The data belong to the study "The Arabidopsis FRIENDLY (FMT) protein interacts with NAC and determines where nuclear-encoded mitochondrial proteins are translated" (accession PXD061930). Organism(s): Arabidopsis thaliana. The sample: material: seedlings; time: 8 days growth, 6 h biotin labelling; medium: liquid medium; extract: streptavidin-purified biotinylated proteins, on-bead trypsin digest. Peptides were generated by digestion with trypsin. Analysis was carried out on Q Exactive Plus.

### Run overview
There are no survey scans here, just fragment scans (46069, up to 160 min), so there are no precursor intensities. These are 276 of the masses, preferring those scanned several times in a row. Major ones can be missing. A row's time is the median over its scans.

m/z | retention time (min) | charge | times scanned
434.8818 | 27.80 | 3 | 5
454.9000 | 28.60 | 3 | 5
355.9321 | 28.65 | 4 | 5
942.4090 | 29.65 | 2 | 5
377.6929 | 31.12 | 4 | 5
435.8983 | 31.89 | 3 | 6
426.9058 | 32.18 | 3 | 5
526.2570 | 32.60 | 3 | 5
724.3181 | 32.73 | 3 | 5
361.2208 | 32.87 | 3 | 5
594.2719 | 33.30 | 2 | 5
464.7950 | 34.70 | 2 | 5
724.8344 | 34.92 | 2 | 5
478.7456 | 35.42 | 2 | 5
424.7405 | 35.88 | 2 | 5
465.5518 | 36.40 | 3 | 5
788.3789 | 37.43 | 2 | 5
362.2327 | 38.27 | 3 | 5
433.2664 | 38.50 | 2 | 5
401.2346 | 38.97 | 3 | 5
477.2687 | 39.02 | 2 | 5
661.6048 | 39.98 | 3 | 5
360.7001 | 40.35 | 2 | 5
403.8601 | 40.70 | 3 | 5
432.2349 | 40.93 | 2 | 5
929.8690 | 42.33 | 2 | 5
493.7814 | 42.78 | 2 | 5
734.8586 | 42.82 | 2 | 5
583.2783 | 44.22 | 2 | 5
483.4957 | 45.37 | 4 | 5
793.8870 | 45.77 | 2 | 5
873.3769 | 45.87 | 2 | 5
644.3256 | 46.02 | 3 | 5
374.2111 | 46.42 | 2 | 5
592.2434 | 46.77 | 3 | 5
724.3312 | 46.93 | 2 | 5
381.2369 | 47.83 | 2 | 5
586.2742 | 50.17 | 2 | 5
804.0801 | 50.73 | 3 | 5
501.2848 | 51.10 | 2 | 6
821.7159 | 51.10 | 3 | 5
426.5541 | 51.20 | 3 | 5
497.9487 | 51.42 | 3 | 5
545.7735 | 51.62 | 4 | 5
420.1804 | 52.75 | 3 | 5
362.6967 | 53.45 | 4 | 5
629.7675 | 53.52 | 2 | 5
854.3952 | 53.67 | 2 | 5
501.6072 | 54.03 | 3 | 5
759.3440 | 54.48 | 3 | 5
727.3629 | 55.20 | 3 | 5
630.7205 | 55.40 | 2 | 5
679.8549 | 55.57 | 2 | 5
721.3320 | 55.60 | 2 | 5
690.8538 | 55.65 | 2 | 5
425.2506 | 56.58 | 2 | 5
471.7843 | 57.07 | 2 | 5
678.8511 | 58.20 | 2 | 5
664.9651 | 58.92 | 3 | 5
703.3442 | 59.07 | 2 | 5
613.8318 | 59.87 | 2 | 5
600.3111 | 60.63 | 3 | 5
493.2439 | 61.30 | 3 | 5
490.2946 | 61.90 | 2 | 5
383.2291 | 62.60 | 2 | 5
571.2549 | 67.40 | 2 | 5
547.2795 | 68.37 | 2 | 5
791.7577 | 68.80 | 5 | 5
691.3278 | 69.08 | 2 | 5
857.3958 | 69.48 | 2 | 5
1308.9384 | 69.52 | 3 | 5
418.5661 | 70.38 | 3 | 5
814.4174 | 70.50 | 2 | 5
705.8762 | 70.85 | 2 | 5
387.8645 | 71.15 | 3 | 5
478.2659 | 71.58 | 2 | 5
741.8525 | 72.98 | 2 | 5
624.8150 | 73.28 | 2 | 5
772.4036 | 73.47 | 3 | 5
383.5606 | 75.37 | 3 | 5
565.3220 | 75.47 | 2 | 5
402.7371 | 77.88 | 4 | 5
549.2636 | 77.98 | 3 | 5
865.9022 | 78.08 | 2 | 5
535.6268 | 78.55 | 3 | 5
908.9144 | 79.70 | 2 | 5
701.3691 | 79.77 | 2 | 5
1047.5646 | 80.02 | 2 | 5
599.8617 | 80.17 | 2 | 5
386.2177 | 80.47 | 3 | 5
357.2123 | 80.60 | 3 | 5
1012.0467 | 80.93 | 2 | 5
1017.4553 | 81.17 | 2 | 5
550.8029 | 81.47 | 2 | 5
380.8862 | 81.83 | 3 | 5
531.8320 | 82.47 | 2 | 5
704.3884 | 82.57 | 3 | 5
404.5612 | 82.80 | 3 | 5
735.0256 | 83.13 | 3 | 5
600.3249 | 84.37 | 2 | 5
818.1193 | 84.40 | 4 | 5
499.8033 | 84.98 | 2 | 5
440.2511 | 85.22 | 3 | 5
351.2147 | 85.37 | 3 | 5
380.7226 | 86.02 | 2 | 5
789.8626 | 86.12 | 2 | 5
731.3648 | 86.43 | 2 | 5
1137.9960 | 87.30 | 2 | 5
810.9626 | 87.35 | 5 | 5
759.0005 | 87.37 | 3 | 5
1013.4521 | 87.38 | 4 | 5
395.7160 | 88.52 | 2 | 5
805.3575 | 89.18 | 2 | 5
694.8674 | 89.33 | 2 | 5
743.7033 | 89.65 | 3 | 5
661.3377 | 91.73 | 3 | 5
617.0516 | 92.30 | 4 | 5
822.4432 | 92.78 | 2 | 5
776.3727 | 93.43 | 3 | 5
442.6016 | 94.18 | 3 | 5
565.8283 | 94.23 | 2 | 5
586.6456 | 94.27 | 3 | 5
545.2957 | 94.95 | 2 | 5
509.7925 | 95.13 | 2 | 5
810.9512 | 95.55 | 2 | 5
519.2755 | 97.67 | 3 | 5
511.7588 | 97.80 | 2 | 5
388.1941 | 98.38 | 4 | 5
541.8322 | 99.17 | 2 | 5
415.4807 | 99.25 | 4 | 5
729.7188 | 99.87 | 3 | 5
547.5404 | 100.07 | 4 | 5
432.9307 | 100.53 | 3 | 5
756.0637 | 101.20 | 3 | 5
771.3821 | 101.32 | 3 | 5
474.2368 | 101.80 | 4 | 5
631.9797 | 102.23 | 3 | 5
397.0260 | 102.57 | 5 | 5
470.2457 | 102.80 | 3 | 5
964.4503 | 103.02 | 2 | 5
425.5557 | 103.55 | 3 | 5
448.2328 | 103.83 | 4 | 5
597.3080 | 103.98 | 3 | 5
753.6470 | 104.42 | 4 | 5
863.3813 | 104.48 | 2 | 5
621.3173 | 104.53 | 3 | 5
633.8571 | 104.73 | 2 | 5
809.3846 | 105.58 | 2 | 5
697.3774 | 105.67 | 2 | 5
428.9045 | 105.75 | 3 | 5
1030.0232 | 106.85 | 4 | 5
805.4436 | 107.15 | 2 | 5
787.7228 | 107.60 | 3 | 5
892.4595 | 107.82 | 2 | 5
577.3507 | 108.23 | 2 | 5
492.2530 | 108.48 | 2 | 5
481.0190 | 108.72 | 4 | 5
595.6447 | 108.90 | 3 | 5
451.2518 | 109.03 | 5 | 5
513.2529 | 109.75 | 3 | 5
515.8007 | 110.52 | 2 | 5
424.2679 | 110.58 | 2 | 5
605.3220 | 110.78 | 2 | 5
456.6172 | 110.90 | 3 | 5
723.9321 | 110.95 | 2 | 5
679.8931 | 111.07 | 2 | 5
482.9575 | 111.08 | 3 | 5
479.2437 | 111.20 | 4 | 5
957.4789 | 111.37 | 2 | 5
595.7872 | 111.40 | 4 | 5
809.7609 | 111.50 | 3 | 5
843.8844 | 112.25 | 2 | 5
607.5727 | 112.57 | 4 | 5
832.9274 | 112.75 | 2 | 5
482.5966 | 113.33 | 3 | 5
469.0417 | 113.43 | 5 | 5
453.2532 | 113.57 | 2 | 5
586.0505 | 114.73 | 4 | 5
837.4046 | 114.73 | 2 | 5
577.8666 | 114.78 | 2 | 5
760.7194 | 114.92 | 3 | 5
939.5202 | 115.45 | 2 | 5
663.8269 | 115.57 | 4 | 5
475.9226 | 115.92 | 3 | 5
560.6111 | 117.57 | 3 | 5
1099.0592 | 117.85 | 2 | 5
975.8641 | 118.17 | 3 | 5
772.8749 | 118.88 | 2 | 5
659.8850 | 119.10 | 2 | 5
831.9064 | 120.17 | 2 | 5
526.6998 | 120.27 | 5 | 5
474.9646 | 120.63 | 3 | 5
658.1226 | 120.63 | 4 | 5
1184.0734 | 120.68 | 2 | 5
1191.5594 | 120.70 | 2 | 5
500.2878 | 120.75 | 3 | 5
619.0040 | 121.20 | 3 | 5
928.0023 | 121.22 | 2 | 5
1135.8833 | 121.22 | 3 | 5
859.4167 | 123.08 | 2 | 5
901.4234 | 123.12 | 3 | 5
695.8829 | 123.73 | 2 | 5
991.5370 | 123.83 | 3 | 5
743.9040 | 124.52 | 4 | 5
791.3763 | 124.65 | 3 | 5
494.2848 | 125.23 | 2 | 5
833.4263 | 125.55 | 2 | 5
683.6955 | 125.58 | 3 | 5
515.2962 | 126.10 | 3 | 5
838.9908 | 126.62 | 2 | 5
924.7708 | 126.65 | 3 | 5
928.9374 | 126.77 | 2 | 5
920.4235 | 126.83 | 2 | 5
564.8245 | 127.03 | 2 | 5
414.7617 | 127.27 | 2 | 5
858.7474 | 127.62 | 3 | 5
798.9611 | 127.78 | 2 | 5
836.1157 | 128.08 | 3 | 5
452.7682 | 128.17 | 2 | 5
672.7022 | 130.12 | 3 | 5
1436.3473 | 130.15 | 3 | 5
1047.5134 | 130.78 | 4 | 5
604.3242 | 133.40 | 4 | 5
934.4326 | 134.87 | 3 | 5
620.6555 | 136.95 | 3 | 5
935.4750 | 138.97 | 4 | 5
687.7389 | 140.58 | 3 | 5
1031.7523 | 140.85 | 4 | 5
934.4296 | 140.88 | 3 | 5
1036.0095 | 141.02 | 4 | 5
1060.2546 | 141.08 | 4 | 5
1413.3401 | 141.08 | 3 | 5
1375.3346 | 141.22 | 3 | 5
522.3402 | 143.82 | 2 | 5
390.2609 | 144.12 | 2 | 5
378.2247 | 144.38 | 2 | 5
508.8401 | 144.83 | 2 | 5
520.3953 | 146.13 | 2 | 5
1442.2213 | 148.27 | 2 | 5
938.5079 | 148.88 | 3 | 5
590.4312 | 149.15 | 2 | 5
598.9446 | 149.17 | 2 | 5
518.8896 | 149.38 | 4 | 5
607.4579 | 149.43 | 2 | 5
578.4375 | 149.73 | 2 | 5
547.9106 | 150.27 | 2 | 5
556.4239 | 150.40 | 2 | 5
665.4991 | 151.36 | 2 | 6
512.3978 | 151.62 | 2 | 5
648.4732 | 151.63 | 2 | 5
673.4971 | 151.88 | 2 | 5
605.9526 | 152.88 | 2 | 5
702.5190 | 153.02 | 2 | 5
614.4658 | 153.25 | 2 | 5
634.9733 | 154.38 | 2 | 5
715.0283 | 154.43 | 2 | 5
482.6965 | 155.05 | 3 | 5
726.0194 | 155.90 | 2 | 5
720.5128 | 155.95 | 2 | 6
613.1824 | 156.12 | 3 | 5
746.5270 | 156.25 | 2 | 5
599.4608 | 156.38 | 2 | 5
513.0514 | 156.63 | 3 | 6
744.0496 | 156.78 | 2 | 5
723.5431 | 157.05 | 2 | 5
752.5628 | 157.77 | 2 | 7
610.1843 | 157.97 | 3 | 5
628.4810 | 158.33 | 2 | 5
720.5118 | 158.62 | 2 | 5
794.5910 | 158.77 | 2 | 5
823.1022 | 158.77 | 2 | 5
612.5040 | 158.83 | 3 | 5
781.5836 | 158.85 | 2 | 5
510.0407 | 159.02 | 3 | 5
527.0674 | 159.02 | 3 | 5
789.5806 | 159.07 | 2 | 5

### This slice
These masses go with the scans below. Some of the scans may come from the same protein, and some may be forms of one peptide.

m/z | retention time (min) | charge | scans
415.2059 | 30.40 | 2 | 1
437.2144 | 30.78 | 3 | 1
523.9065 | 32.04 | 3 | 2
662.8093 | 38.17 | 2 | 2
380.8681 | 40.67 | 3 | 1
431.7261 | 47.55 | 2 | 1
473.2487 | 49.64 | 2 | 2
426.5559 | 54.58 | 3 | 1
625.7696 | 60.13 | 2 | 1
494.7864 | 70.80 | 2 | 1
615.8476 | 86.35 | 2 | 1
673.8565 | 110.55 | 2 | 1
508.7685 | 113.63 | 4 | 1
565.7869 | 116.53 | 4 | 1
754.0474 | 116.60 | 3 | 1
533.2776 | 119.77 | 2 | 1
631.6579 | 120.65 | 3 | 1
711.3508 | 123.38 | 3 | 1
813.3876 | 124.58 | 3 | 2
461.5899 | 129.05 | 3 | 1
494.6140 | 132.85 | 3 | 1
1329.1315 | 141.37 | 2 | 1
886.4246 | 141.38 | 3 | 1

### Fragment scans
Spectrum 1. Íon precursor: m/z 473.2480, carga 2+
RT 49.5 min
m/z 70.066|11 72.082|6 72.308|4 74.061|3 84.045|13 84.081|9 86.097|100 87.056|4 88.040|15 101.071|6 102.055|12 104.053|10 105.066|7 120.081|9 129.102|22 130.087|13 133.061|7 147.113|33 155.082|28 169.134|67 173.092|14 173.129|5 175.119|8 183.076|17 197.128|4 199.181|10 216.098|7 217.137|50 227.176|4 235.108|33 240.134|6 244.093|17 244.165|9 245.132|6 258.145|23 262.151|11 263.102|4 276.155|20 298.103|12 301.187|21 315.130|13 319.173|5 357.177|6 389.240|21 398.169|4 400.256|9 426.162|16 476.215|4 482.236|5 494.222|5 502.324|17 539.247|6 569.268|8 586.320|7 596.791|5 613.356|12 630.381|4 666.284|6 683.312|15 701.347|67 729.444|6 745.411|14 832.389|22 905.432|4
Marked peaks:
147.113: y1 +K
276.155: y2 +E
389.240: y3 +L
502.324: y4 +L
630.381: y5 +Q
745.411: y6 +D
129.102: y1-H2O
130.087: y1-NH3
258.145: y2-H2O
613.356: y5-NH3
183.076: b2-H2O
298.103: b3-H2O
426.162: b4-H2O
539.247: b5-H2O
102.055: a1
173.092: a2
315.130: int(ADQ)
357.177: int(DQL)
84.045: imm(E-H2O)
84.081: imm(K-NH3)
86.097: imm(L/I)
88.040: imm(D)
101.071: imm(Q)
Peptide call: EADQLLEK
Assignment confidence: 0.99
Alternatives: n/a
Source protein: Glucose-6-phosphate 1-dehydrogenase 6, cytoplasmic (G6PD6, Q9FJI5)
Apparently also in the isolation window: DFNSYGSR (2+), giving y1 175.119, y2 262.151, b2 263.102, y3 319.173, y4 482.236, y5 569.268, y6 683.312

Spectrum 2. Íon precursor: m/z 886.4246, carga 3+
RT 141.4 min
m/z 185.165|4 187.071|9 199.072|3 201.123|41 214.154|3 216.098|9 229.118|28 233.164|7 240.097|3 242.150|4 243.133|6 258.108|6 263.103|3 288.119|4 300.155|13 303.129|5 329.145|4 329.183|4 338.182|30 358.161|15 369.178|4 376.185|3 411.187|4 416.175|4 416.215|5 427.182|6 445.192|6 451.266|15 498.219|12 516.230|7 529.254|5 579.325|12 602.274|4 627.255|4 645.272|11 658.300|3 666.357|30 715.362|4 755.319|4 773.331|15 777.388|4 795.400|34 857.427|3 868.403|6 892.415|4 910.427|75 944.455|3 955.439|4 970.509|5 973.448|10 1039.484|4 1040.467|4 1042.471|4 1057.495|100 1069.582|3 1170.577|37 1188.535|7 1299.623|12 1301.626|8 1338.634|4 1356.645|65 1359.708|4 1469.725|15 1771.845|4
Marked peaks:
338.182: y2 +YR
451.266: y3 +I
579.325: y4 +Q
666.357: y5 +S
795.400: y6 +E
910.427: y7 +D
1057.495: y8 +F
529.254: y8 2+
1170.577: y9 +L
1299.623: y10 +E
1356.645: y11 +G
1469.725: y12 +I
1771.845: y15 +SSQ
229.118: b2 +DL
358.161: b3 +E
445.192: b4 +S
516.230: b5 +A
645.272: b6 +E
773.331: b7 +Q
973.448: b9 +LS
1188.535: b11 +SQ
1301.626: b12 +I
777.388: y6-H2O
892.415: y7-H2O
1039.484: y8-H2O
1040.467: y8-NH3
1338.634: y11-H2O
427.182: b4-H2O
498.219: b5-H2O
755.319: b7-H2O
868.403: b8-H2O
955.439: b9-H2O
1042.471: b10-H2O
201.123: a2
187.071: int(GE)
214.154: int(QL-CO)
216.098: int(SQ)
240.097: int(EQ-H2O)
242.150: int(QL)
243.133: int(LE)
258.108: int(EQ)
263.103: int(FD)
288.119: int(ESA)
300.155: int(IGE)
303.129: int(SSQ)
329.145: int(AEQ)
329.183: int(QLS)
376.185: int(LFD)
416.175: int(SAEQ)
416.215: int(QLSS)
Peptide call: DLESAEQLSSQIGELFDESQIYR
Assignment confidence: 0.99
Alternatives: n/a
Source protein: Glucose-6-phosphate 1-dehydrogenase 6, cytoplasmic (G6PD6, Q9FJI5)

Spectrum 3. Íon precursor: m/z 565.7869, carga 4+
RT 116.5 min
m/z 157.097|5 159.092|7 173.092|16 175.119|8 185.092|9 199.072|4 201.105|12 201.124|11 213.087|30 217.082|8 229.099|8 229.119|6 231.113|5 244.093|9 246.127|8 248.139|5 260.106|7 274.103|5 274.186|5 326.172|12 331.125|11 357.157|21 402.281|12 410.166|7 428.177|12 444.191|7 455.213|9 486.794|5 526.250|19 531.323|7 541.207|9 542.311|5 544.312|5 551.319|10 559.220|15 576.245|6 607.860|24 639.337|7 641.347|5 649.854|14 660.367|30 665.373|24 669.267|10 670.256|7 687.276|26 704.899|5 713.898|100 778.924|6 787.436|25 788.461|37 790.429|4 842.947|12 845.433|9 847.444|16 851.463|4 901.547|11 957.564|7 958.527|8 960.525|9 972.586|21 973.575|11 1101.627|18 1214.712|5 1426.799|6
Marked peaks:
402.281: y3 +VRK
531.323: y4 +E
660.367: y5 +E
788.461: y6 +K
901.547: y7 +I
972.586: y8 +A
486.794: y8 2+
1101.627: y9 +E
551.319: y9 2+
1214.712: y10 +I
607.860: y10 2+
665.373: y11 2+ +D
1426.799: y12 +P
713.898: y12 2+
787.436: y13 2+ +F
851.463: y14 2+ +Q
244.093: b3 +GGE
331.125: b4 +S
428.177: b5 +P
559.220: b6 +M
687.276: b7 +Q
542.311: y9-H2O 2+
704.899: y12-H2O 2+
778.924: y13-NH3 2+
842.947: y14-NH3 2+
410.166: b5-H2O
541.207: b6-H2O
669.267: b7-H2O
670.256: b7-NH3
157.097: int(SP-CO)
185.092: int(SP)
199.072: int(ES-H2O)
201.105: int(PM-CO)
201.124: int(DI-CO)
213.087: int(PD)
217.082: int(ES)
229.099: int(PM)
229.119: int(DI)
260.106: int(MQ)
274.103: int(GES)
326.172: int(PDI)
357.157: int(PMQ)
444.191: int(SPMQ)
455.213: int(PDIE)
526.250: int(PDIEA)
639.337: int(PDIEAI)
Peptide call: GGESPMQFPDIEAIKEEVRK
Assignment confidence: 0.99
Alternatives: n/a
Source protein: Golgin candidate 6 (GC6, B0F9L4)

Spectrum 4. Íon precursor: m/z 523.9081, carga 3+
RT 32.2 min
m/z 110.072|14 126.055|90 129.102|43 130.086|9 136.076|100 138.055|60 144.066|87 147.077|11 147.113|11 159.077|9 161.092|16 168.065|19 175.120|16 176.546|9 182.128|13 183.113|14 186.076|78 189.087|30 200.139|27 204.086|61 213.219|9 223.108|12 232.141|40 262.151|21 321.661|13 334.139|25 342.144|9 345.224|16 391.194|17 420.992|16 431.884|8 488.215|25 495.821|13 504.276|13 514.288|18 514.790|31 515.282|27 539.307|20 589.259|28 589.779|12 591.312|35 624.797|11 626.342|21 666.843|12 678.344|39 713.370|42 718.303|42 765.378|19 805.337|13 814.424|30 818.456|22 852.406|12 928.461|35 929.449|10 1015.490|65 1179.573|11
Marked peaks:
175.120: y1 +R
262.151: y2 +S
391.194: y3 +E
504.276: y4 +L
591.312: y5 +S
678.344: y6 +S
765.378: y7 +S
852.406: y8 +S
488.215: b4
589.259: b5 +T
718.303: b6 +E
805.337: b7 +S
342.144: b3-NH3
Peptide call: RDSETESSSSLESR
Assignment confidence: 0.90
Alternatives: n/a
Source protein: Protein TONNEAU 1a (TON1A, Q9FQ25)

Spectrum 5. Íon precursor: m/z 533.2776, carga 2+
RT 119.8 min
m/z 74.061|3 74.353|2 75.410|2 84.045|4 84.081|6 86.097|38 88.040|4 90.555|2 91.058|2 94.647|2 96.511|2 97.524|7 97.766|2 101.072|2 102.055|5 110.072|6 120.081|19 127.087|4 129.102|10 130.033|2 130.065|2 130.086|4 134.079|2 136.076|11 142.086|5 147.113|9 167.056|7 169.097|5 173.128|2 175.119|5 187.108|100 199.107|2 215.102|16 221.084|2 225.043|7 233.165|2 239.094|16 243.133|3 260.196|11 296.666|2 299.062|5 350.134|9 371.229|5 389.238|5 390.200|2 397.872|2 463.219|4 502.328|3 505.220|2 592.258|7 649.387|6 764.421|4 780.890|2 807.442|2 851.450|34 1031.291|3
Marked peaks:
147.113: y1 +K
260.196: y2 +I
389.238: y3 +E
502.328: y4 +L
649.387: y5 +F
764.421: y6 +D
851.450: y7 +S
215.102: b2 +DV
129.102: y1-H2O
130.086: y1-NH3
371.229: y3-H2O
88.040: a1
187.108: a2
243.133: int(LE)
350.134: int(SDF)
390.200: int(FLE)
463.219: int(SDFL)
84.045: imm(E-H2O)
84.081: imm(K-NH3)
86.097: imm(L/I)
102.055: imm(E)
120.081: imm(F)
Peptide call: DVSDFLEIK
Assignment confidence: 0.99
Alternatives: n/a
Source protein: Probable sucrose-phosphatase 2 (SPP2, Q9SJ66)

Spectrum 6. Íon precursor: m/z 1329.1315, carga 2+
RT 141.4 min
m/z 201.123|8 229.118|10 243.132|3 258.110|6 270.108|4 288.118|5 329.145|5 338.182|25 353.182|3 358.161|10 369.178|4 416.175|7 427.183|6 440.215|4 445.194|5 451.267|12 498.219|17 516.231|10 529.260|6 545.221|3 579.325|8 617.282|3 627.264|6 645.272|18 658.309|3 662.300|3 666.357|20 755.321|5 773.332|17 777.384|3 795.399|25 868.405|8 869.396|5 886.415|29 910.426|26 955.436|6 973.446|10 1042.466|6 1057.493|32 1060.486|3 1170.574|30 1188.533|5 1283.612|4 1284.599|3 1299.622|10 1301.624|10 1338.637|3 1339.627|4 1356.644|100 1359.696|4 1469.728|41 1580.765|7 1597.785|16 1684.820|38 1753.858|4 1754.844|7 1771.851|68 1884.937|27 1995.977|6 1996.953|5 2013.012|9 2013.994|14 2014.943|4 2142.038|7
Same neutral mass as scan 2, at another charge and at about the same time. Recurring here: that scan's y6, y7, y8, y9, y10, y11, y12 and y15.
Marked peaks:
338.182: y2 +YR
451.267: y3 +I
579.325: y4 +Q
666.357: y5 +S
795.399: y6 +E
910.426: y7 +D
1057.493: y8 +F
1170.574: y9 +L
1299.622: y10 +E
1356.644: y11 +G
1469.728: y12 +I
1597.785: y13 +Q
1684.820: y14 +S
1771.851: y15 +S
1884.937: y16 +L
2142.038: y18 +EQ
229.118: b2 +DL
358.161: b3 +E
445.194: b4 +S
516.231: b5 +A
645.272: b6 +E
773.332: b7 +Q
886.415: b8 +L
973.446: b9 +S
1060.486: b10 +S
1188.533: b11 +Q
1301.624: b12 +I
777.384: y6-H2O
1338.637: y11-H2O
1339.627: y11-NH3
1580.765: y13-NH3
1995.977: y17-NH3
427.183: b4-H2O
498.219: b5-H2O
627.264: b6-H2O
755.321: b7-H2O
868.405: b8-H2O
869.396: b8-NH3
955.436: b9-H2O
1042.466: b10-H2O
1283.612: b12-H2O
1284.599: b12-NH3
201.123: a2
617.282: a6
243.132: int(LE)
258.110: int(EQ)
270.108: int(ESA-H2O)
288.118: int(ESA)
329.145: int(AEQ)
416.175: int(SAEQ)
Peptide call: DLESAEQLSSQIGELFDESQIYR
Assignment confidence: 0.99
Alternatives: n/a
Source protein: Glucose-6-phosphate 1-dehydrogenase 6, cytoplasmic (G6PD6, Q9FJI5)

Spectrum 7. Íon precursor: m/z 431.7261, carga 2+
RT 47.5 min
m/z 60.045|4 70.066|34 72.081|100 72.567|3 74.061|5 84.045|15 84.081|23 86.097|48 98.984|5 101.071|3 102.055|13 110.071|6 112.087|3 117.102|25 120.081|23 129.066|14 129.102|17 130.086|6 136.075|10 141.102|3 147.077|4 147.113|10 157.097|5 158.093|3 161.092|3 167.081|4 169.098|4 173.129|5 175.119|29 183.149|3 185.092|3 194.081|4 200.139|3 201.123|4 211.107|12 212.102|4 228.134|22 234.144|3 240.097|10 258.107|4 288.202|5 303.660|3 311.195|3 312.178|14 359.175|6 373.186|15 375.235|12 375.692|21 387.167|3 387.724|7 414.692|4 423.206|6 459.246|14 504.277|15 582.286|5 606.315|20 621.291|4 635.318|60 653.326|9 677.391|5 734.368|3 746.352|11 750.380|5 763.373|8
Marked peaks:
175.119: y1 +R
288.202: y2 +I
375.235: y3 +S
504.277: y4 +E
635.318: y5 +M
763.373: y6 +Q
228.134: b2 +VQ
359.175: b3 +M
158.093: y1-NH3
746.352: y6-NH3
373.186: y6-H2O 2+
211.107: b2-NH3
200.139: a2
173.129: int(SI-CO)
201.123: int(SI)
60.045: imm(S)
72.081: imm(V)
84.045: imm(E-H2O)
86.097: imm(L/I)
101.071: imm(Q)
102.055: imm(E)
112.087: imm(R-NH3)
Peptide call: VQMESIR
Assignment confidence: 0.99
Alternatives: n/a
Source protein: Golgin candidate 6 (GC6, B0F9L4)

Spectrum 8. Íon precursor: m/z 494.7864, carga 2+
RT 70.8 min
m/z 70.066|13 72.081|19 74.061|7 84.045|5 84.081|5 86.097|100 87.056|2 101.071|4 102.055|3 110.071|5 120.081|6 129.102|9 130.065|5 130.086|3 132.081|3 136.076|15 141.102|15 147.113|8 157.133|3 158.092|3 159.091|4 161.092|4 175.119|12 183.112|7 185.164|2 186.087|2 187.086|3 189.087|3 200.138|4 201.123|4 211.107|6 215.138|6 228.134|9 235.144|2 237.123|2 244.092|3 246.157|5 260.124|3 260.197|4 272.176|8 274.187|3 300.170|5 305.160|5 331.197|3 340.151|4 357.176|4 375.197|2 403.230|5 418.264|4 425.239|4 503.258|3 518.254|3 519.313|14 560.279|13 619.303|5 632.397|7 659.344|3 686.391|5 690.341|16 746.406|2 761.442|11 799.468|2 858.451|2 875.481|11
Marked peaks:
147.113: y1 +K
260.197: y2 +L
418.264: y4 +SA
519.313: y5 +T
632.397: y6 +L
761.442: y7 +E
875.481: y8 +N
228.134: b2 +LN
357.176: b3 +E
129.102: y1-H2O
130.086: y1-NH3
201.123: y4-NH3 2+
858.451: y8-NH3
211.107: b2-NH3
340.151: b3-NH3
200.138: a2
161.092: int(TS-CO)
189.087: int(TS)
215.138: int(LT)
244.092: int(NE)
260.124: int(TSA)
74.061: imm(T)
84.045: imm(E-H2O)
84.081: imm(K-NH3)
86.097: imm(L/I)
87.056: imm(N)
102.055: imm(E)
Peptide call: LNELTSALK
Assignment confidence: 0.99
Alternatives: n/a
Source protein: Adenylyltransferase and sulfurtransferase MOCS3 (MOCS3, Q9ZNW0)

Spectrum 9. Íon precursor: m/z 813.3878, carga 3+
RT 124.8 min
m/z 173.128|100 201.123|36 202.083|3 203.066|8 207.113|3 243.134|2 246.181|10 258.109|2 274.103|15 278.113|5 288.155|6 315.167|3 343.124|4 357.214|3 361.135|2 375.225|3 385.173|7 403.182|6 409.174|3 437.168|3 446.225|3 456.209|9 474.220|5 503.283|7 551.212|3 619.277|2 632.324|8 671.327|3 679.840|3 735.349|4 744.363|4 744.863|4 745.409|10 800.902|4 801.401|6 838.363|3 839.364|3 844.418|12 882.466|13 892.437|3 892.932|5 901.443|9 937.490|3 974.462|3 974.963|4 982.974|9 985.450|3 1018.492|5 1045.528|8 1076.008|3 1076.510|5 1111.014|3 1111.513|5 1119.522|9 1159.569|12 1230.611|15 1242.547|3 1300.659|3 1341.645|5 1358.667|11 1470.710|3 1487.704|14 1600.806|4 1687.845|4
Marked peaks:
246.181: y2 +VK
375.225: y3 +E
503.283: y4 +Q
632.324: y5 +E
745.409: y6 +L
882.466: y7 +H
1045.528: y8 +Y
1159.569: y9 +N
1230.611: y10 +A
1358.667: y11 +Q
679.840: y11 2+
1487.704: y12 +E
744.363: y12 2+
1600.806: y13 +L
800.902: y13 2+
1687.845: y14 +S
844.418: y14 2+
901.443: y15 2+ +N
982.974: y16 2+ +Y
1018.492: y17 2+ +A
1076.008: y18 2+ +D
1119.522: y19 2+ +S
201.123: b2 +SL
288.155: b3 +S
403.182: b4 +D
474.220: b5 +A
838.363: b8 +YNS
357.214: y3-H2O
1341.645: y11-NH3
671.327: y11-NH3 2+
735.349: y12-H2O 2+
892.437: y15-H2O 2+
892.932: y15-NH3 2+
974.462: y16-NH3 2+
1111.014: y19-NH3 2+
385.173: b4-H2O
456.209: b5-H2O
619.277: b6-H2O
173.128: a2
446.225: a5
202.083: int(NS)
203.066: int(SD)
243.134: int(LE)
258.109: int(EQ)
274.103: int(SDA)
278.113: int(YN)
315.167: int(NSL)
437.168: int(SDAY)
744.863: y12 2+ 13C
801.401: y13 2+ 13C
839.364: b8 13C
974.963: y16-NH3 2+ 13C
1076.510: y18 2+ 13C
1111.513: y19-NH3 2+ 13C
Peptide call: SLSDAYNSLEQANYHLEQEVK
Assignment confidence: 0.99
Alternatives: n/a
Source protein: Golgin candidate 6 (GC6, B0F9L4)

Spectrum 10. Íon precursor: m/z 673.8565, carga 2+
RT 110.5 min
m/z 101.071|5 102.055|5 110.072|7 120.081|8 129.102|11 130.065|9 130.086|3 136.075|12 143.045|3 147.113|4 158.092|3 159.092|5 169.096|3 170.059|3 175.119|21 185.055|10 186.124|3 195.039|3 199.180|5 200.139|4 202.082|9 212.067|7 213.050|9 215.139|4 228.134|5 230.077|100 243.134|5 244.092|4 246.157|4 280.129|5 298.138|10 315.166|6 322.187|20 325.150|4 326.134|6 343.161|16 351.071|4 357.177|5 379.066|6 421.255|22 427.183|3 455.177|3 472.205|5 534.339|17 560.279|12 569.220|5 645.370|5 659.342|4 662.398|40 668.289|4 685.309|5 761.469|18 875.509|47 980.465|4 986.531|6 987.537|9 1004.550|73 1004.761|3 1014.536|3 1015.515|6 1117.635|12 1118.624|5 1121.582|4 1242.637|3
Marked peaks:
175.119: y1 +R
322.187: y2 +F
421.255: y3 +V
534.339: y4 +I
662.398: y5 +Q
761.469: y6 +V
875.509: y7 +N
1004.550: y8 +E
1117.635: y9 +I
230.077: b2 +DN
343.161: b3 +I
472.205: b4 +E
685.309: b6 +NV
158.092: y1-NH3
645.370: y5-NH3
986.531: y8-H2O
212.067: b2-H2O
213.050: b2-NH3
325.150: b3-H2O
326.134: b3-NH3
455.177: b4-NH3
569.220: b5-NH3
668.289: b6-NH3
202.082: a2
315.166: a3
200.139: int(NI-CO)
215.139: int(IE-CO)
228.134: int(NI)
243.134: int(IE)
244.092: int(EN)
357.177: int(NIE)
101.071: imm(Q)
102.055: imm(E)
120.081: imm(F)
Peptide call: DNIENVQIVFR
Assignment confidence: 0.99
Alternatives: n/a
Source protein: Glucose-6-phosphate 1-dehydrogenase 6, cytoplasmic (G6PD6, Q9FJI5)

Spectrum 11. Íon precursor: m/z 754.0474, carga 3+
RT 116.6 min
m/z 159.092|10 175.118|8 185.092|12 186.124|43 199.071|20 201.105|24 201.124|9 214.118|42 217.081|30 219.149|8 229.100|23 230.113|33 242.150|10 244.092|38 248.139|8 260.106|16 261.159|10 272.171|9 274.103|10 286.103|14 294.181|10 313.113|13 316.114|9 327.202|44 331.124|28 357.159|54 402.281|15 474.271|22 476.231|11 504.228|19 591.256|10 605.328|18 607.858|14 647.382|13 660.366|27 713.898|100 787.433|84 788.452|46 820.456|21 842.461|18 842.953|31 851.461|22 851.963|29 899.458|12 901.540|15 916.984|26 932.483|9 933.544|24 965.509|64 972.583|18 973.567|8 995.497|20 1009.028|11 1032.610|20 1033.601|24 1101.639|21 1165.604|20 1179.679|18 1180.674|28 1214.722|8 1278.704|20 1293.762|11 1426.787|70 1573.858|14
The same neutral mass as scan 3, in a different charge state and at about the same time. Recurring here: that scan's y7, y8, y10, y10 2+, y12, y12 2+, y13 2+ and y14 2+.
Marked peaks:
402.281: y3 +VRK
660.366: y5 +EE
788.452: y6 +K
901.540: y7 +I
972.583: y8 +A
1214.722: y10 +IE
607.858: y10 2+
1426.787: y12 +PD
713.898: y12 2+
1573.858: y13 +F
787.433: y13 2+
851.461: y14 2+ +Q
916.984: y15 2+ +M
965.509: y16 2+ +P
1009.028: y17 2+ +S
244.092: b3 +GGE
331.124: b4 +S
842.461: y14-H2O 2+
842.953: y14-NH3 2+
313.113: b4-H2O
185.092: int(SP)
199.071: int(ES-H2O)
201.105: int(PM-CO)
217.081: int(ES)
229.100: int(PM)
260.106: int(MQ)
274.103: int(GES)
357.159: int(PMQ)
504.228: int(PMQF)
851.963: y14 2+ 13C
Peptide call: GGESPMQFPDIEAIKEEVRK
Assignment confidence: 0.99
Alternatives: n/a
Source protein: Golgin candidate 6 (GC6, B0F9L4)

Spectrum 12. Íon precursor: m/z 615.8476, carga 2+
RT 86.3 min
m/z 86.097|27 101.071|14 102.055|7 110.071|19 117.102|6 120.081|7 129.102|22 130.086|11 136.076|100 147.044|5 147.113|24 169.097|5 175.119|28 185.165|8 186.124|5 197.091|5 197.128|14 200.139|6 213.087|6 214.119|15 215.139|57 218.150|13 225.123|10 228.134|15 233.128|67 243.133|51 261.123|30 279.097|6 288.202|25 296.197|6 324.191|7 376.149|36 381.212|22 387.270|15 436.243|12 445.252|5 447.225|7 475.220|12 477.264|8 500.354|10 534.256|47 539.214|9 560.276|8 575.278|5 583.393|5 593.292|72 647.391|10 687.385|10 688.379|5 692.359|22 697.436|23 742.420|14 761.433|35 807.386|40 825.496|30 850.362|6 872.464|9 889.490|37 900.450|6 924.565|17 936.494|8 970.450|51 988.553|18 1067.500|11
Marked peaks:
175.119: y1 +R
288.202: y2 +L
387.270: y3 +V
500.354: y4 +L
647.391: y5 +M[+15.9949]
761.433: y6 +N
889.490: y7 +Q
445.252: y7 2+
988.553: y8 +V
243.133: b2 +EL
583.393: y5-CH4SO
697.436: y6-CH4SO
825.496: y7-CH4SO
872.464: y7-NH3
924.565: y8-CH4SO
225.123: b2-H2O
324.191: b3-H2O
102.055: a1
215.139: a2
86.097: imm(L/I)
101.071: imm(Q)
Peptide call: ELVQNM[+15.9949]LVLR
Assignment confidence: 0.99
Alternatives: n/a
Source protein: Glucose-6-phosphate 1-dehydrogenase 6, cytoplasmic (G6PD6, Q9FJI5) (or a close relative)

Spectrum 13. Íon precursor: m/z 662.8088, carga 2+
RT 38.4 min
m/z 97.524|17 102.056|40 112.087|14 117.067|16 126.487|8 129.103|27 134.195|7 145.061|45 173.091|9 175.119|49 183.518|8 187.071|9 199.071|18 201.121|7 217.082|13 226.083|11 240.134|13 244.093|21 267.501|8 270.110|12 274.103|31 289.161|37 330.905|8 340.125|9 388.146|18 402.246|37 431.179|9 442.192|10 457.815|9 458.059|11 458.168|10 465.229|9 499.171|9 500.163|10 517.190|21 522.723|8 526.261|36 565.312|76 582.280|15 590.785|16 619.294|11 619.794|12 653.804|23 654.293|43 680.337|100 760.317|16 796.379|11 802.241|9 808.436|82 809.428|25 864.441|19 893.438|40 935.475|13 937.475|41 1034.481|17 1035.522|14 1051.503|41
Marked peaks:
175.119: y1 +R
289.161: y2 +N
402.246: y3 +I
565.312: y4 +Y
680.337: y5 +D
808.436: y6 +K
937.475: y7 +E
526.261: y8 2+ +N
590.785: y9 2+ +E
619.294: y10 2+ +G
145.061: b2 +SG
274.103: b3 +E
388.146: b4 +N
517.190: b5 +E
760.317: b7 +KD
1034.481: y8-NH3
500.163: b5-NH3
117.067: a2
653.804: precursor-H2O 2+
654.293: precursor-NH3 2+
187.071: int(GE)
226.083: int(EN-H2O)
244.093: int(EN)
102.056: imm(E)
112.087: imm(R-NH3)
619.794: y10 2+ 13C
Peptide call: SGENEKDYINR
Assignment confidence: 0.99
Alternatives: n/a
Source protein: Golgin candidate 6 (GC6, B0F9L4)

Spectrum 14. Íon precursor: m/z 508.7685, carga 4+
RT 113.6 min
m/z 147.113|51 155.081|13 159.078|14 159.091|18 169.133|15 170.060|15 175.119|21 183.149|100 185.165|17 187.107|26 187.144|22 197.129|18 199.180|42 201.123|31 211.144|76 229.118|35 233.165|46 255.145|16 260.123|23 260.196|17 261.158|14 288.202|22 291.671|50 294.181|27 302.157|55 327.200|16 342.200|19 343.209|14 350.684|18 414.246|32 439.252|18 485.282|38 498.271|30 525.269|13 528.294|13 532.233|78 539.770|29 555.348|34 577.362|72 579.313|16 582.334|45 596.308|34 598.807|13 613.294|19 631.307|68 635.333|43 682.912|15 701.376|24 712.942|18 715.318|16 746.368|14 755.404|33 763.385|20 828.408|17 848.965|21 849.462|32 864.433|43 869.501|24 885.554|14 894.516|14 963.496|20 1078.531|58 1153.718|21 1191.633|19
Marked peaks:
147.113: y1 +K
294.181: y2 +F
498.271: y4 +GF
635.333: y5 +H
763.385: y6 +Q
864.433: y7 +T
963.496: y8 +V
1078.531: y9 +D
539.770: y9 2+
1191.633: y10 +I
596.308: y10 2+
701.376: y12 2+ +PL
532.233: b5
631.307: b6 +V
746.368: y6-NH3
613.294: b6-H2O
342.200: int(LID)
439.252: int(PLID)
Peptide call: SSKDNVPLIDVTQHGFFK
Assignment confidence: 0.99
Alternatives: n/a
Source protein: Large ribosomal subunit protein uL15y (RPL27AB, Q9LR33)

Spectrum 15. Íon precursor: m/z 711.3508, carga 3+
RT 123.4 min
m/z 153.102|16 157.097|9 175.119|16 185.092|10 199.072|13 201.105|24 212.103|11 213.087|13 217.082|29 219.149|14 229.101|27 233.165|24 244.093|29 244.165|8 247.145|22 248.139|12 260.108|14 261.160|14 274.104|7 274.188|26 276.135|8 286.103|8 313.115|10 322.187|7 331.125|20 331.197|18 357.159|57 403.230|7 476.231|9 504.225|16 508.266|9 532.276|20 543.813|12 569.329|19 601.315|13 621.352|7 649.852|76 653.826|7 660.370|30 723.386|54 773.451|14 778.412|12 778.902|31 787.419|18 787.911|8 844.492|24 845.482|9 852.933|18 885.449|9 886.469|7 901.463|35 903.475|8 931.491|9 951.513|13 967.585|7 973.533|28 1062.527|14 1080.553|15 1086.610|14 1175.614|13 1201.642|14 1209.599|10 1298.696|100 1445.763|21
Compared with scan 3, this peptide measures about 128.09 Da lighter. The peaks in common include that scan's b3 and b4. Moved by the same mass: that scan's y3 to 274.188 (y2 here), y4 to 403.230 (y3 here), y5 to 532.276 (y4 here), y6 to 660.370 (y5 here), y7 to 773.451 (y6 here).
Marked peaks:
175.119: y1 +R
274.188: y2 +V
403.230: y3 +E
532.276: y4 +E
660.370: y5 +K
773.451: y6 +I
844.492: y7 +A
973.533: y8 +E
1086.610: y9 +I
543.813: y9 2+
1201.642: y10 +D
1298.696: y11 +P
649.852: y11 2+
1445.763: y12 +F
723.386: y12 2+
787.419: y13 2+ +Q
852.933: y14 2+ +M
901.463: y15 2+ +P
244.093: b3 +GGE
331.125: b4 +S
778.412: y13-H2O 2+
778.902: y13-NH3 2+
313.115: b4-H2O
157.097: int(SP-CO)
185.092: int(SP)
199.072: int(ES-H2O)
201.105: int(PM-CO)
213.087: int(PD)
217.082: int(ES)
229.101: int(PM)
248.139: int(QF-CO)
260.108: int(MQ)
274.104: int(GES)
276.135: int(QF)
357.159: int(PMQ)
504.225: int(PMQF)
Peptide call: GGESPMQFPDIEAIKEEVR
Assignment confidence: 0.99
Alternatives: n/a
Source protein: Golgin candidate 6 (GC6, B0F9L4)

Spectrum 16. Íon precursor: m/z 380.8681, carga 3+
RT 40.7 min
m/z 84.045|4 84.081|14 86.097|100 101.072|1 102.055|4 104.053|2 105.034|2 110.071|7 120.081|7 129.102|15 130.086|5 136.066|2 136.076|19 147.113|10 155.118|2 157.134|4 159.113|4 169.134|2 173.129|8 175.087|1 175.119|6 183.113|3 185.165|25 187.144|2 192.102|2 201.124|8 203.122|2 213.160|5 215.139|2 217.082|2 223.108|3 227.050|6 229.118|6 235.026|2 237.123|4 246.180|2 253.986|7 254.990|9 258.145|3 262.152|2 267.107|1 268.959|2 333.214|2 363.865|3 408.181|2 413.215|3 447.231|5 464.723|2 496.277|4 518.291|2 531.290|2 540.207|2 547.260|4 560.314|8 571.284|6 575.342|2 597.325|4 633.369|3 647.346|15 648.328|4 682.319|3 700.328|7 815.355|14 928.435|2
Marked peaks:
147.113: y1 +K
413.215: y3 +HE
571.284: y5 +SA
700.328: y6 +E
815.355: y7 +D
408.181: y7 2+
928.435: y8 +L
464.723: y8 2+
213.160: b2 +IV
129.102: y1-H2O
130.086: y1-NH3
258.145: y2-H2O
682.319: y6-H2O
185.165: a2
201.124: int(LD-CO)
217.082: int(ES)
229.118: int(LD)
267.107: int(HE)
84.045: imm(E-H2O)
84.081: imm(K-NH3)
86.097: imm(L/I)
102.055: imm(E)
110.071: imm(H)
Peptide call: IVLDESAHEK
Assignment confidence: 0.99
Alternatives: n/a
Source protein: Dolichyl-diphosphooligosaccharide--protein glycosyltransferase subunit 2 (RPN2, Q93Z16)

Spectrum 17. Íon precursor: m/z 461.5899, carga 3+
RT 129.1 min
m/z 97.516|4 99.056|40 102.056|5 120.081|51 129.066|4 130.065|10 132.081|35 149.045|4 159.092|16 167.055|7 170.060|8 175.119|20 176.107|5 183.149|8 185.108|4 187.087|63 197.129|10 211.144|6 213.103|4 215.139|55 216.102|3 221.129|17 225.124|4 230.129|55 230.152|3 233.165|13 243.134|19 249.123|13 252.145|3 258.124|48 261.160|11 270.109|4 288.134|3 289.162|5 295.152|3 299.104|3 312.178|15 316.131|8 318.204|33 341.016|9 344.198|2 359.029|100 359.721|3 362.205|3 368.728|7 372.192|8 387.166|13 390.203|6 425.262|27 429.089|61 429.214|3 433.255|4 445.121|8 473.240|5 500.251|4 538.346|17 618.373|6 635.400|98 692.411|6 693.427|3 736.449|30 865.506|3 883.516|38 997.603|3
Marked peaks:
175.119: y1 +R
312.178: y2 +H
425.262: y3 +L
538.346: y4 +L
635.400: y5 +P
318.204: y5 2+
736.449: y6 +T
368.728: y6 2+
883.516: y7 +F
258.124: b2 +AW
387.166: b3 +E
500.251: b4 +I
295.152: y2-NH3
618.373: y5-NH3
359.721: y6-H2O 2+
865.506: y7-H2O
433.255: y7-H2O 2+
230.129: a2
183.149: int(PL-CO)
211.144: int(PL)
215.139: int(EI-CO)
221.129: int(FT-CO)
225.124: int(EI-H2O)
233.165: int(IF-CO)
243.134: int(EI)
249.123: int(FT)
261.160: int(IF)
288.134: int(WE-CO)
316.131: int(WE)
344.198: int(IFT-H2O)
362.205: int(IFT)
372.192: int(EIF-H2O)
390.203: int(EIF)
429.214: int(WEI)
102.056: imm(E)
120.081: imm(F)
159.092: imm(W)
Peptide call: AWEIFTPLLHR
Assignment confidence: 0.99
Alternatives: n/a
Source protein: Glucose-6-phosphate 1-dehydrogenase 6, cytoplasmic (G6PD6, Q9FJI5) (or a close relative)

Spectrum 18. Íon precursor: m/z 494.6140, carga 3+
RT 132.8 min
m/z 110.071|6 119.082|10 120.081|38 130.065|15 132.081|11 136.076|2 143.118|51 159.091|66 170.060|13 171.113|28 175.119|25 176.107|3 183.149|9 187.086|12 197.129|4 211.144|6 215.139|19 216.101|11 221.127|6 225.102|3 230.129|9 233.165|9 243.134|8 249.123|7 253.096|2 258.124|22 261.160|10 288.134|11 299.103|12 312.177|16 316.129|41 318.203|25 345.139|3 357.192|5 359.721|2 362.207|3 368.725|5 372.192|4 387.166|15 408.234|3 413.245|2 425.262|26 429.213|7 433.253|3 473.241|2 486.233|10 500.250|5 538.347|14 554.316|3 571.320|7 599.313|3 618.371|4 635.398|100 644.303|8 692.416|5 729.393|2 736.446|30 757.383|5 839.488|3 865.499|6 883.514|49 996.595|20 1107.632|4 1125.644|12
Against scan 17, the neutral mass is about 99.07 Da heavier. Shared peaks include scan 17's y2, y3, y4, y5, y5 2+, y6, y6 2+ and y7. Moved by the same mass: that scan's b2 to 357.192 (b3 here), b3 to 486.233 (b4 here), b4 to 599.313 (b5 here).
Marked peaks:
175.119: y1 +R
312.177: y2 +H
425.262: y3 +L
538.347: y4 +L
635.398: y5 +P
318.203: y5 2+
736.446: y6 +T
368.725: y6 2+
883.514: y7 +F
996.595: y8 +I
1125.644: y9 +E
171.113: b2 +VA
357.192: b3 +W
486.233: b4 +E
599.313: b5 +I
408.234: y3-NH3
261.160: y4-NH3 2+
618.371: y5-NH3
359.721: y6-H2O 2+
865.499: y7-H2O
433.253: y7-H2O 2+
1107.632: y9-H2O
554.316: y9-H2O 2+
143.118: a2
571.320: a5
183.149: int(PL-CO)
211.144: int(PL)
215.139: int(EI-CO)
221.127: int(FT-CO)
230.129: int(AW-CO)
243.134: int(EI)
249.123: int(FT)
258.124: int(AW)
288.134: int(WE-CO)
316.129: int(WE)
362.207: int(IFT)
387.166: int(AWE)
429.213: int(WEI)
500.250: int(AWEI)
110.071: imm(H)
120.081: imm(F)
159.091: imm(W)
Peptide call: VAWEIFTPLLHR
Assignment confidence: 0.99
Alternatives: n/a
Source protein: Glucose-6-phosphate 1-dehydrogenase 6, cytoplasmic (G6PD6, Q9FJI5)

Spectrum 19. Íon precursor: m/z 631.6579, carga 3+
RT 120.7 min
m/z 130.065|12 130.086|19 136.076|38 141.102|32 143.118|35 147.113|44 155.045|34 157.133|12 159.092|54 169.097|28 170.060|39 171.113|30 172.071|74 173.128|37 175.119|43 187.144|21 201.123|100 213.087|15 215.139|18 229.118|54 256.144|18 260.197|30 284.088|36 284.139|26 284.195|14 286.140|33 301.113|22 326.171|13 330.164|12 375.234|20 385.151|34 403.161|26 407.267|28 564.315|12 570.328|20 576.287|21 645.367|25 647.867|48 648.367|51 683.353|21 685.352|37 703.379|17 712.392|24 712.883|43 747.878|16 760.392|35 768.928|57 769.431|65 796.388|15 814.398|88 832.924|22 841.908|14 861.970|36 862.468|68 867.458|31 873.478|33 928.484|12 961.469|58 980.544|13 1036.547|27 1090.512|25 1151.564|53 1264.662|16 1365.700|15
Marked peaks:
175.119: y1 +R
645.367: y5
760.392: y6 +D
873.478: y7 +L
1036.547: y8 +Y
1151.564: y9 +D
576.287: y9 2+
1264.662: y10 +L
1365.700: y11 +T
683.353: y11 2+
747.878: y12 2+ +E
832.924: y14 2+ +GL
229.118: b2 +VE
286.140: b3 +G
201.123: a2
330.164: int(TLD)
136.076: imm(Y)
Peptide call: VEGLETLDYLDNLKDR
Assignment confidence: 0.99
Alternatives: n/a
Source protein: glucose-6-phosphate 1-epimerase (At5g57330, A0A178UC08)

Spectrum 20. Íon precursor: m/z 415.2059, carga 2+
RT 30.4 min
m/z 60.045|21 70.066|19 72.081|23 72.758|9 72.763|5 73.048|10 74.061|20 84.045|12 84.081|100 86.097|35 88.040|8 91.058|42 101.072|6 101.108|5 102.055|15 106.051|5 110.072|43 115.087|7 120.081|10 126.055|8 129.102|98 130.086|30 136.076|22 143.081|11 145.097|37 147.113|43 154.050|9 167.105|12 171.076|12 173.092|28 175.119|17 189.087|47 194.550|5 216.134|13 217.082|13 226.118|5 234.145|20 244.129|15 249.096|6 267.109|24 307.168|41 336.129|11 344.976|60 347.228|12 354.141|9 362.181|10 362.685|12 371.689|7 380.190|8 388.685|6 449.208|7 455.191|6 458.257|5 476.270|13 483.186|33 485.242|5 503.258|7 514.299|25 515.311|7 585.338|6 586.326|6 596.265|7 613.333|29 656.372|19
Marked peaks:
147.113: y1 +K
234.145: y2 +S
347.228: y3 +I
476.270: y4 +E
613.333: y5 +H
307.168: y5 2+
371.689: y6 2+ +E
217.082: b2 +SE
354.141: b3 +H
483.186: b4 +E
596.265: b5 +I
129.102: y1-H2O
130.086: y1-NH3
216.134: y2-H2O
458.257: y4-H2O
362.685: y6-H2O 2+
336.129: b3-H2O
60.045: a1
189.087: a2
455.191: a4
362.181: int(HEI-H2O)
380.190: int(HEI)
84.045: imm(E-H2O)
84.081: imm(K-NH3)
86.097: imm(L/I)
101.108: imm(K)
102.055: imm(E)
110.072: imm(H)
Peptide call: SEHEISK
Assignment confidence: 0.99
Alternatives: n/a
Source protein: Glucose-6-phosphate 1-dehydrogenase 6, cytoplasmic (G6PD6, Q9FJI5)

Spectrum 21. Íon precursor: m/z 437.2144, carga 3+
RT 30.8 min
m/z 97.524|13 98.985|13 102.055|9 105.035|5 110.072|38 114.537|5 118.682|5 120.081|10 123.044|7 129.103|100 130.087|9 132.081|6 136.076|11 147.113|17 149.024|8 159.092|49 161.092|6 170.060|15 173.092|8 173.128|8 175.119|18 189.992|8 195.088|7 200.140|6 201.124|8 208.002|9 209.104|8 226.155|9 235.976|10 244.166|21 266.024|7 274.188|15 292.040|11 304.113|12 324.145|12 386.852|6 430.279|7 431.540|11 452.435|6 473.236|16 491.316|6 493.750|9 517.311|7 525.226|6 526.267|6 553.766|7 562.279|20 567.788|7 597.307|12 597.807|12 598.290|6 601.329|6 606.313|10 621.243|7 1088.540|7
Marked peaks:
147.113: y1 +K
244.166: y2 +P
473.236: y4 +DN
601.329: y5 +K
493.750: y9 2+
562.279: y10 2+ +H
324.145: b2 +WH
129.103: y1-H2O
130.087: y1-NH3
226.155: y2-H2O
553.766: y10-NH3 2+
621.243: b5-NH3
525.226: b9-NH3 2+
431.540: precursor-NH3 3+
102.055: imm(E)
110.072: imm(H)
159.092: imm(W)
Peptide call: WHAENAKDNPK
Assignment confidence: 0.99
Alternatives: n/a
Source protein: Probable sucrose-phosphatase 2 (SPP2, Q9SJ66)

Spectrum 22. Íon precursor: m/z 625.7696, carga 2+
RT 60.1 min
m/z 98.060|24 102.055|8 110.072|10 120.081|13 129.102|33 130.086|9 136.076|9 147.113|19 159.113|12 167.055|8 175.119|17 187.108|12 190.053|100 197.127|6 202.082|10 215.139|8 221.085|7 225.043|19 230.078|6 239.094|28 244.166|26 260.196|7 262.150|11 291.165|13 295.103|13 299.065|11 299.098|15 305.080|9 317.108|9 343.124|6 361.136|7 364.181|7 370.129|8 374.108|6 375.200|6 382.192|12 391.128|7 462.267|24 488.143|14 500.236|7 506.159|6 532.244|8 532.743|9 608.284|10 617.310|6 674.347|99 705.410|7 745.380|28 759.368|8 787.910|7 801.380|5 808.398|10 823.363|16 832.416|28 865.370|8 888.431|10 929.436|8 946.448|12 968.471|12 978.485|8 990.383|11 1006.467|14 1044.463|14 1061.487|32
Marked peaks:
175.119: y1 +R
262.150: y2 +S
462.267: y4 +SL
674.347: y6 +PD
745.380: y7 +A
832.416: y8 +S
1061.487: y10 +DN
190.053: b1 +[+42.0106]-M[+15.9949]
305.080: b2 +D
506.159: b4 +NS
929.436: y9-NH3
1044.463: y10-NH3
488.143: b4-H2O
391.128: a3
202.082: int(NS)
230.078: int(DN)
299.098: int(DNS-H2O)
317.108: int(DNS)
500.236: int(PDSLS)
Peptide call: [+42.0106]-M[+15.9949]DNSAPDSLSR
Assignment confidence: 0.99
Alternatives: n/a
Source protein: Protein TRANSPARENT TESTA GLABRA 1 (TTG1, Q9XGN1)

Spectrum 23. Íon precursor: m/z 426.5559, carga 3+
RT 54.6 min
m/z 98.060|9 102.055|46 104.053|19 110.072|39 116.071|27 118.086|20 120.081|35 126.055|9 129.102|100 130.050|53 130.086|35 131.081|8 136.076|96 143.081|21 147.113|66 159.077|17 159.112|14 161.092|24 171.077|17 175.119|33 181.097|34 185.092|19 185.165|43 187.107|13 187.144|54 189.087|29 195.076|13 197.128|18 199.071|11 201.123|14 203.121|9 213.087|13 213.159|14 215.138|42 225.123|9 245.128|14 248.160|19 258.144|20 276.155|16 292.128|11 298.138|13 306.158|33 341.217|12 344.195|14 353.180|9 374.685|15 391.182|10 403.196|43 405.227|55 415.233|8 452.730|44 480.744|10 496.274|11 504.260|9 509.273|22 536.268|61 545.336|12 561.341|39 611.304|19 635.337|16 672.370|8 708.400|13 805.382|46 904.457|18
Marked peaks: no ion series assigned
Peptide call: no reliable match

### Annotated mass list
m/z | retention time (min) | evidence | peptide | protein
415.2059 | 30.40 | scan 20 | SEHEISK | G6PD6
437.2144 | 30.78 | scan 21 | WHAENAKDNPK | SPP2
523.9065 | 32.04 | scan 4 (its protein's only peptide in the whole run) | RDSETESSSSLESR | TON1A (rests on one peptide)
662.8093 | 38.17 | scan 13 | SGENEKDYINR | GC6
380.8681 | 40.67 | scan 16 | IVLDESAHEK | RPN2
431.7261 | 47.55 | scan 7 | VQMESIR | GC6
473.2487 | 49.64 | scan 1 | EADQLLEK | G6PD6
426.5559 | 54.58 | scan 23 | unknown | -
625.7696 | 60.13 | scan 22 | [+42.0106]-M[+15.9949]DNSAPDSLSR | TTG1
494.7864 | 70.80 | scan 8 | LNELTSALK | MOCS3
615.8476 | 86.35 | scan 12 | ELVQNM[+15.9949]LVLR | G6PD6 (or a close relative)
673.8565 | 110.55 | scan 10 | DNIENVQIVFR | G6PD6
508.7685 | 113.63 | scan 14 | SSKDNVPLIDVTQHGFFK | RPL27AB
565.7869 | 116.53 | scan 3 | GGESPMQFPDIEAIKEEVRK | GC6
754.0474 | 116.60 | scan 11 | GGESPMQFPDIEAIKEEVRK | GC6
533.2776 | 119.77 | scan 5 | DVSDFLEIK | SPP2
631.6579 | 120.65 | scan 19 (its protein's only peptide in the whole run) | VEGLETLDYLDNLKDR | glucose-6-phosphate 1-epimerase (A0A178UC08) (rests on one peptide)
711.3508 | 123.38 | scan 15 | GGESPMQFPDIEAIKEEVR | GC6
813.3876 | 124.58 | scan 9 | SLSDAYNSLEQANYHLEQEVK | GC6
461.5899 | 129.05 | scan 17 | AWEIFTPLLHR | G6PD6 (or a close relative)
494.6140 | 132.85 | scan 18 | VAWEIFTPLLHR | G6PD6
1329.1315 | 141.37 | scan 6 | DLESAEQLSSQIGELFDESQIYR | G6PD6
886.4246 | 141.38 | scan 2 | DLESAEQLSSQIGELFDESQIYR | G6PD6

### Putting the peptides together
- Scans 1, 2, 6, 10, 12, 17, 18 and 20: 7 peptides of Glucose-6-phosphate 1-dehydrogenase 6, cytoplasmic (G6PD6, Q9FJI5). These scans cover residues 129-135, 187-209, 217-226, 239-249, 461-472 and 492-499 of its 515 residues. 2 of the peptides could also come from a close relative.
- Scans 3, 7, 9, 11, 13 and 15: 5 peptides of Golgin candidate 6 (GC6, B0F9L4). These scans cover residues 708-718, 767-773, 813-833 and 837-856 of its 914 residues.
- Scans 5 and 21: 2 peptides of Probable sucrose-phosphatase 2 (SPP2, Q9SJ66). These scans cover residues 230-240 and 269-277 of its 422 residues.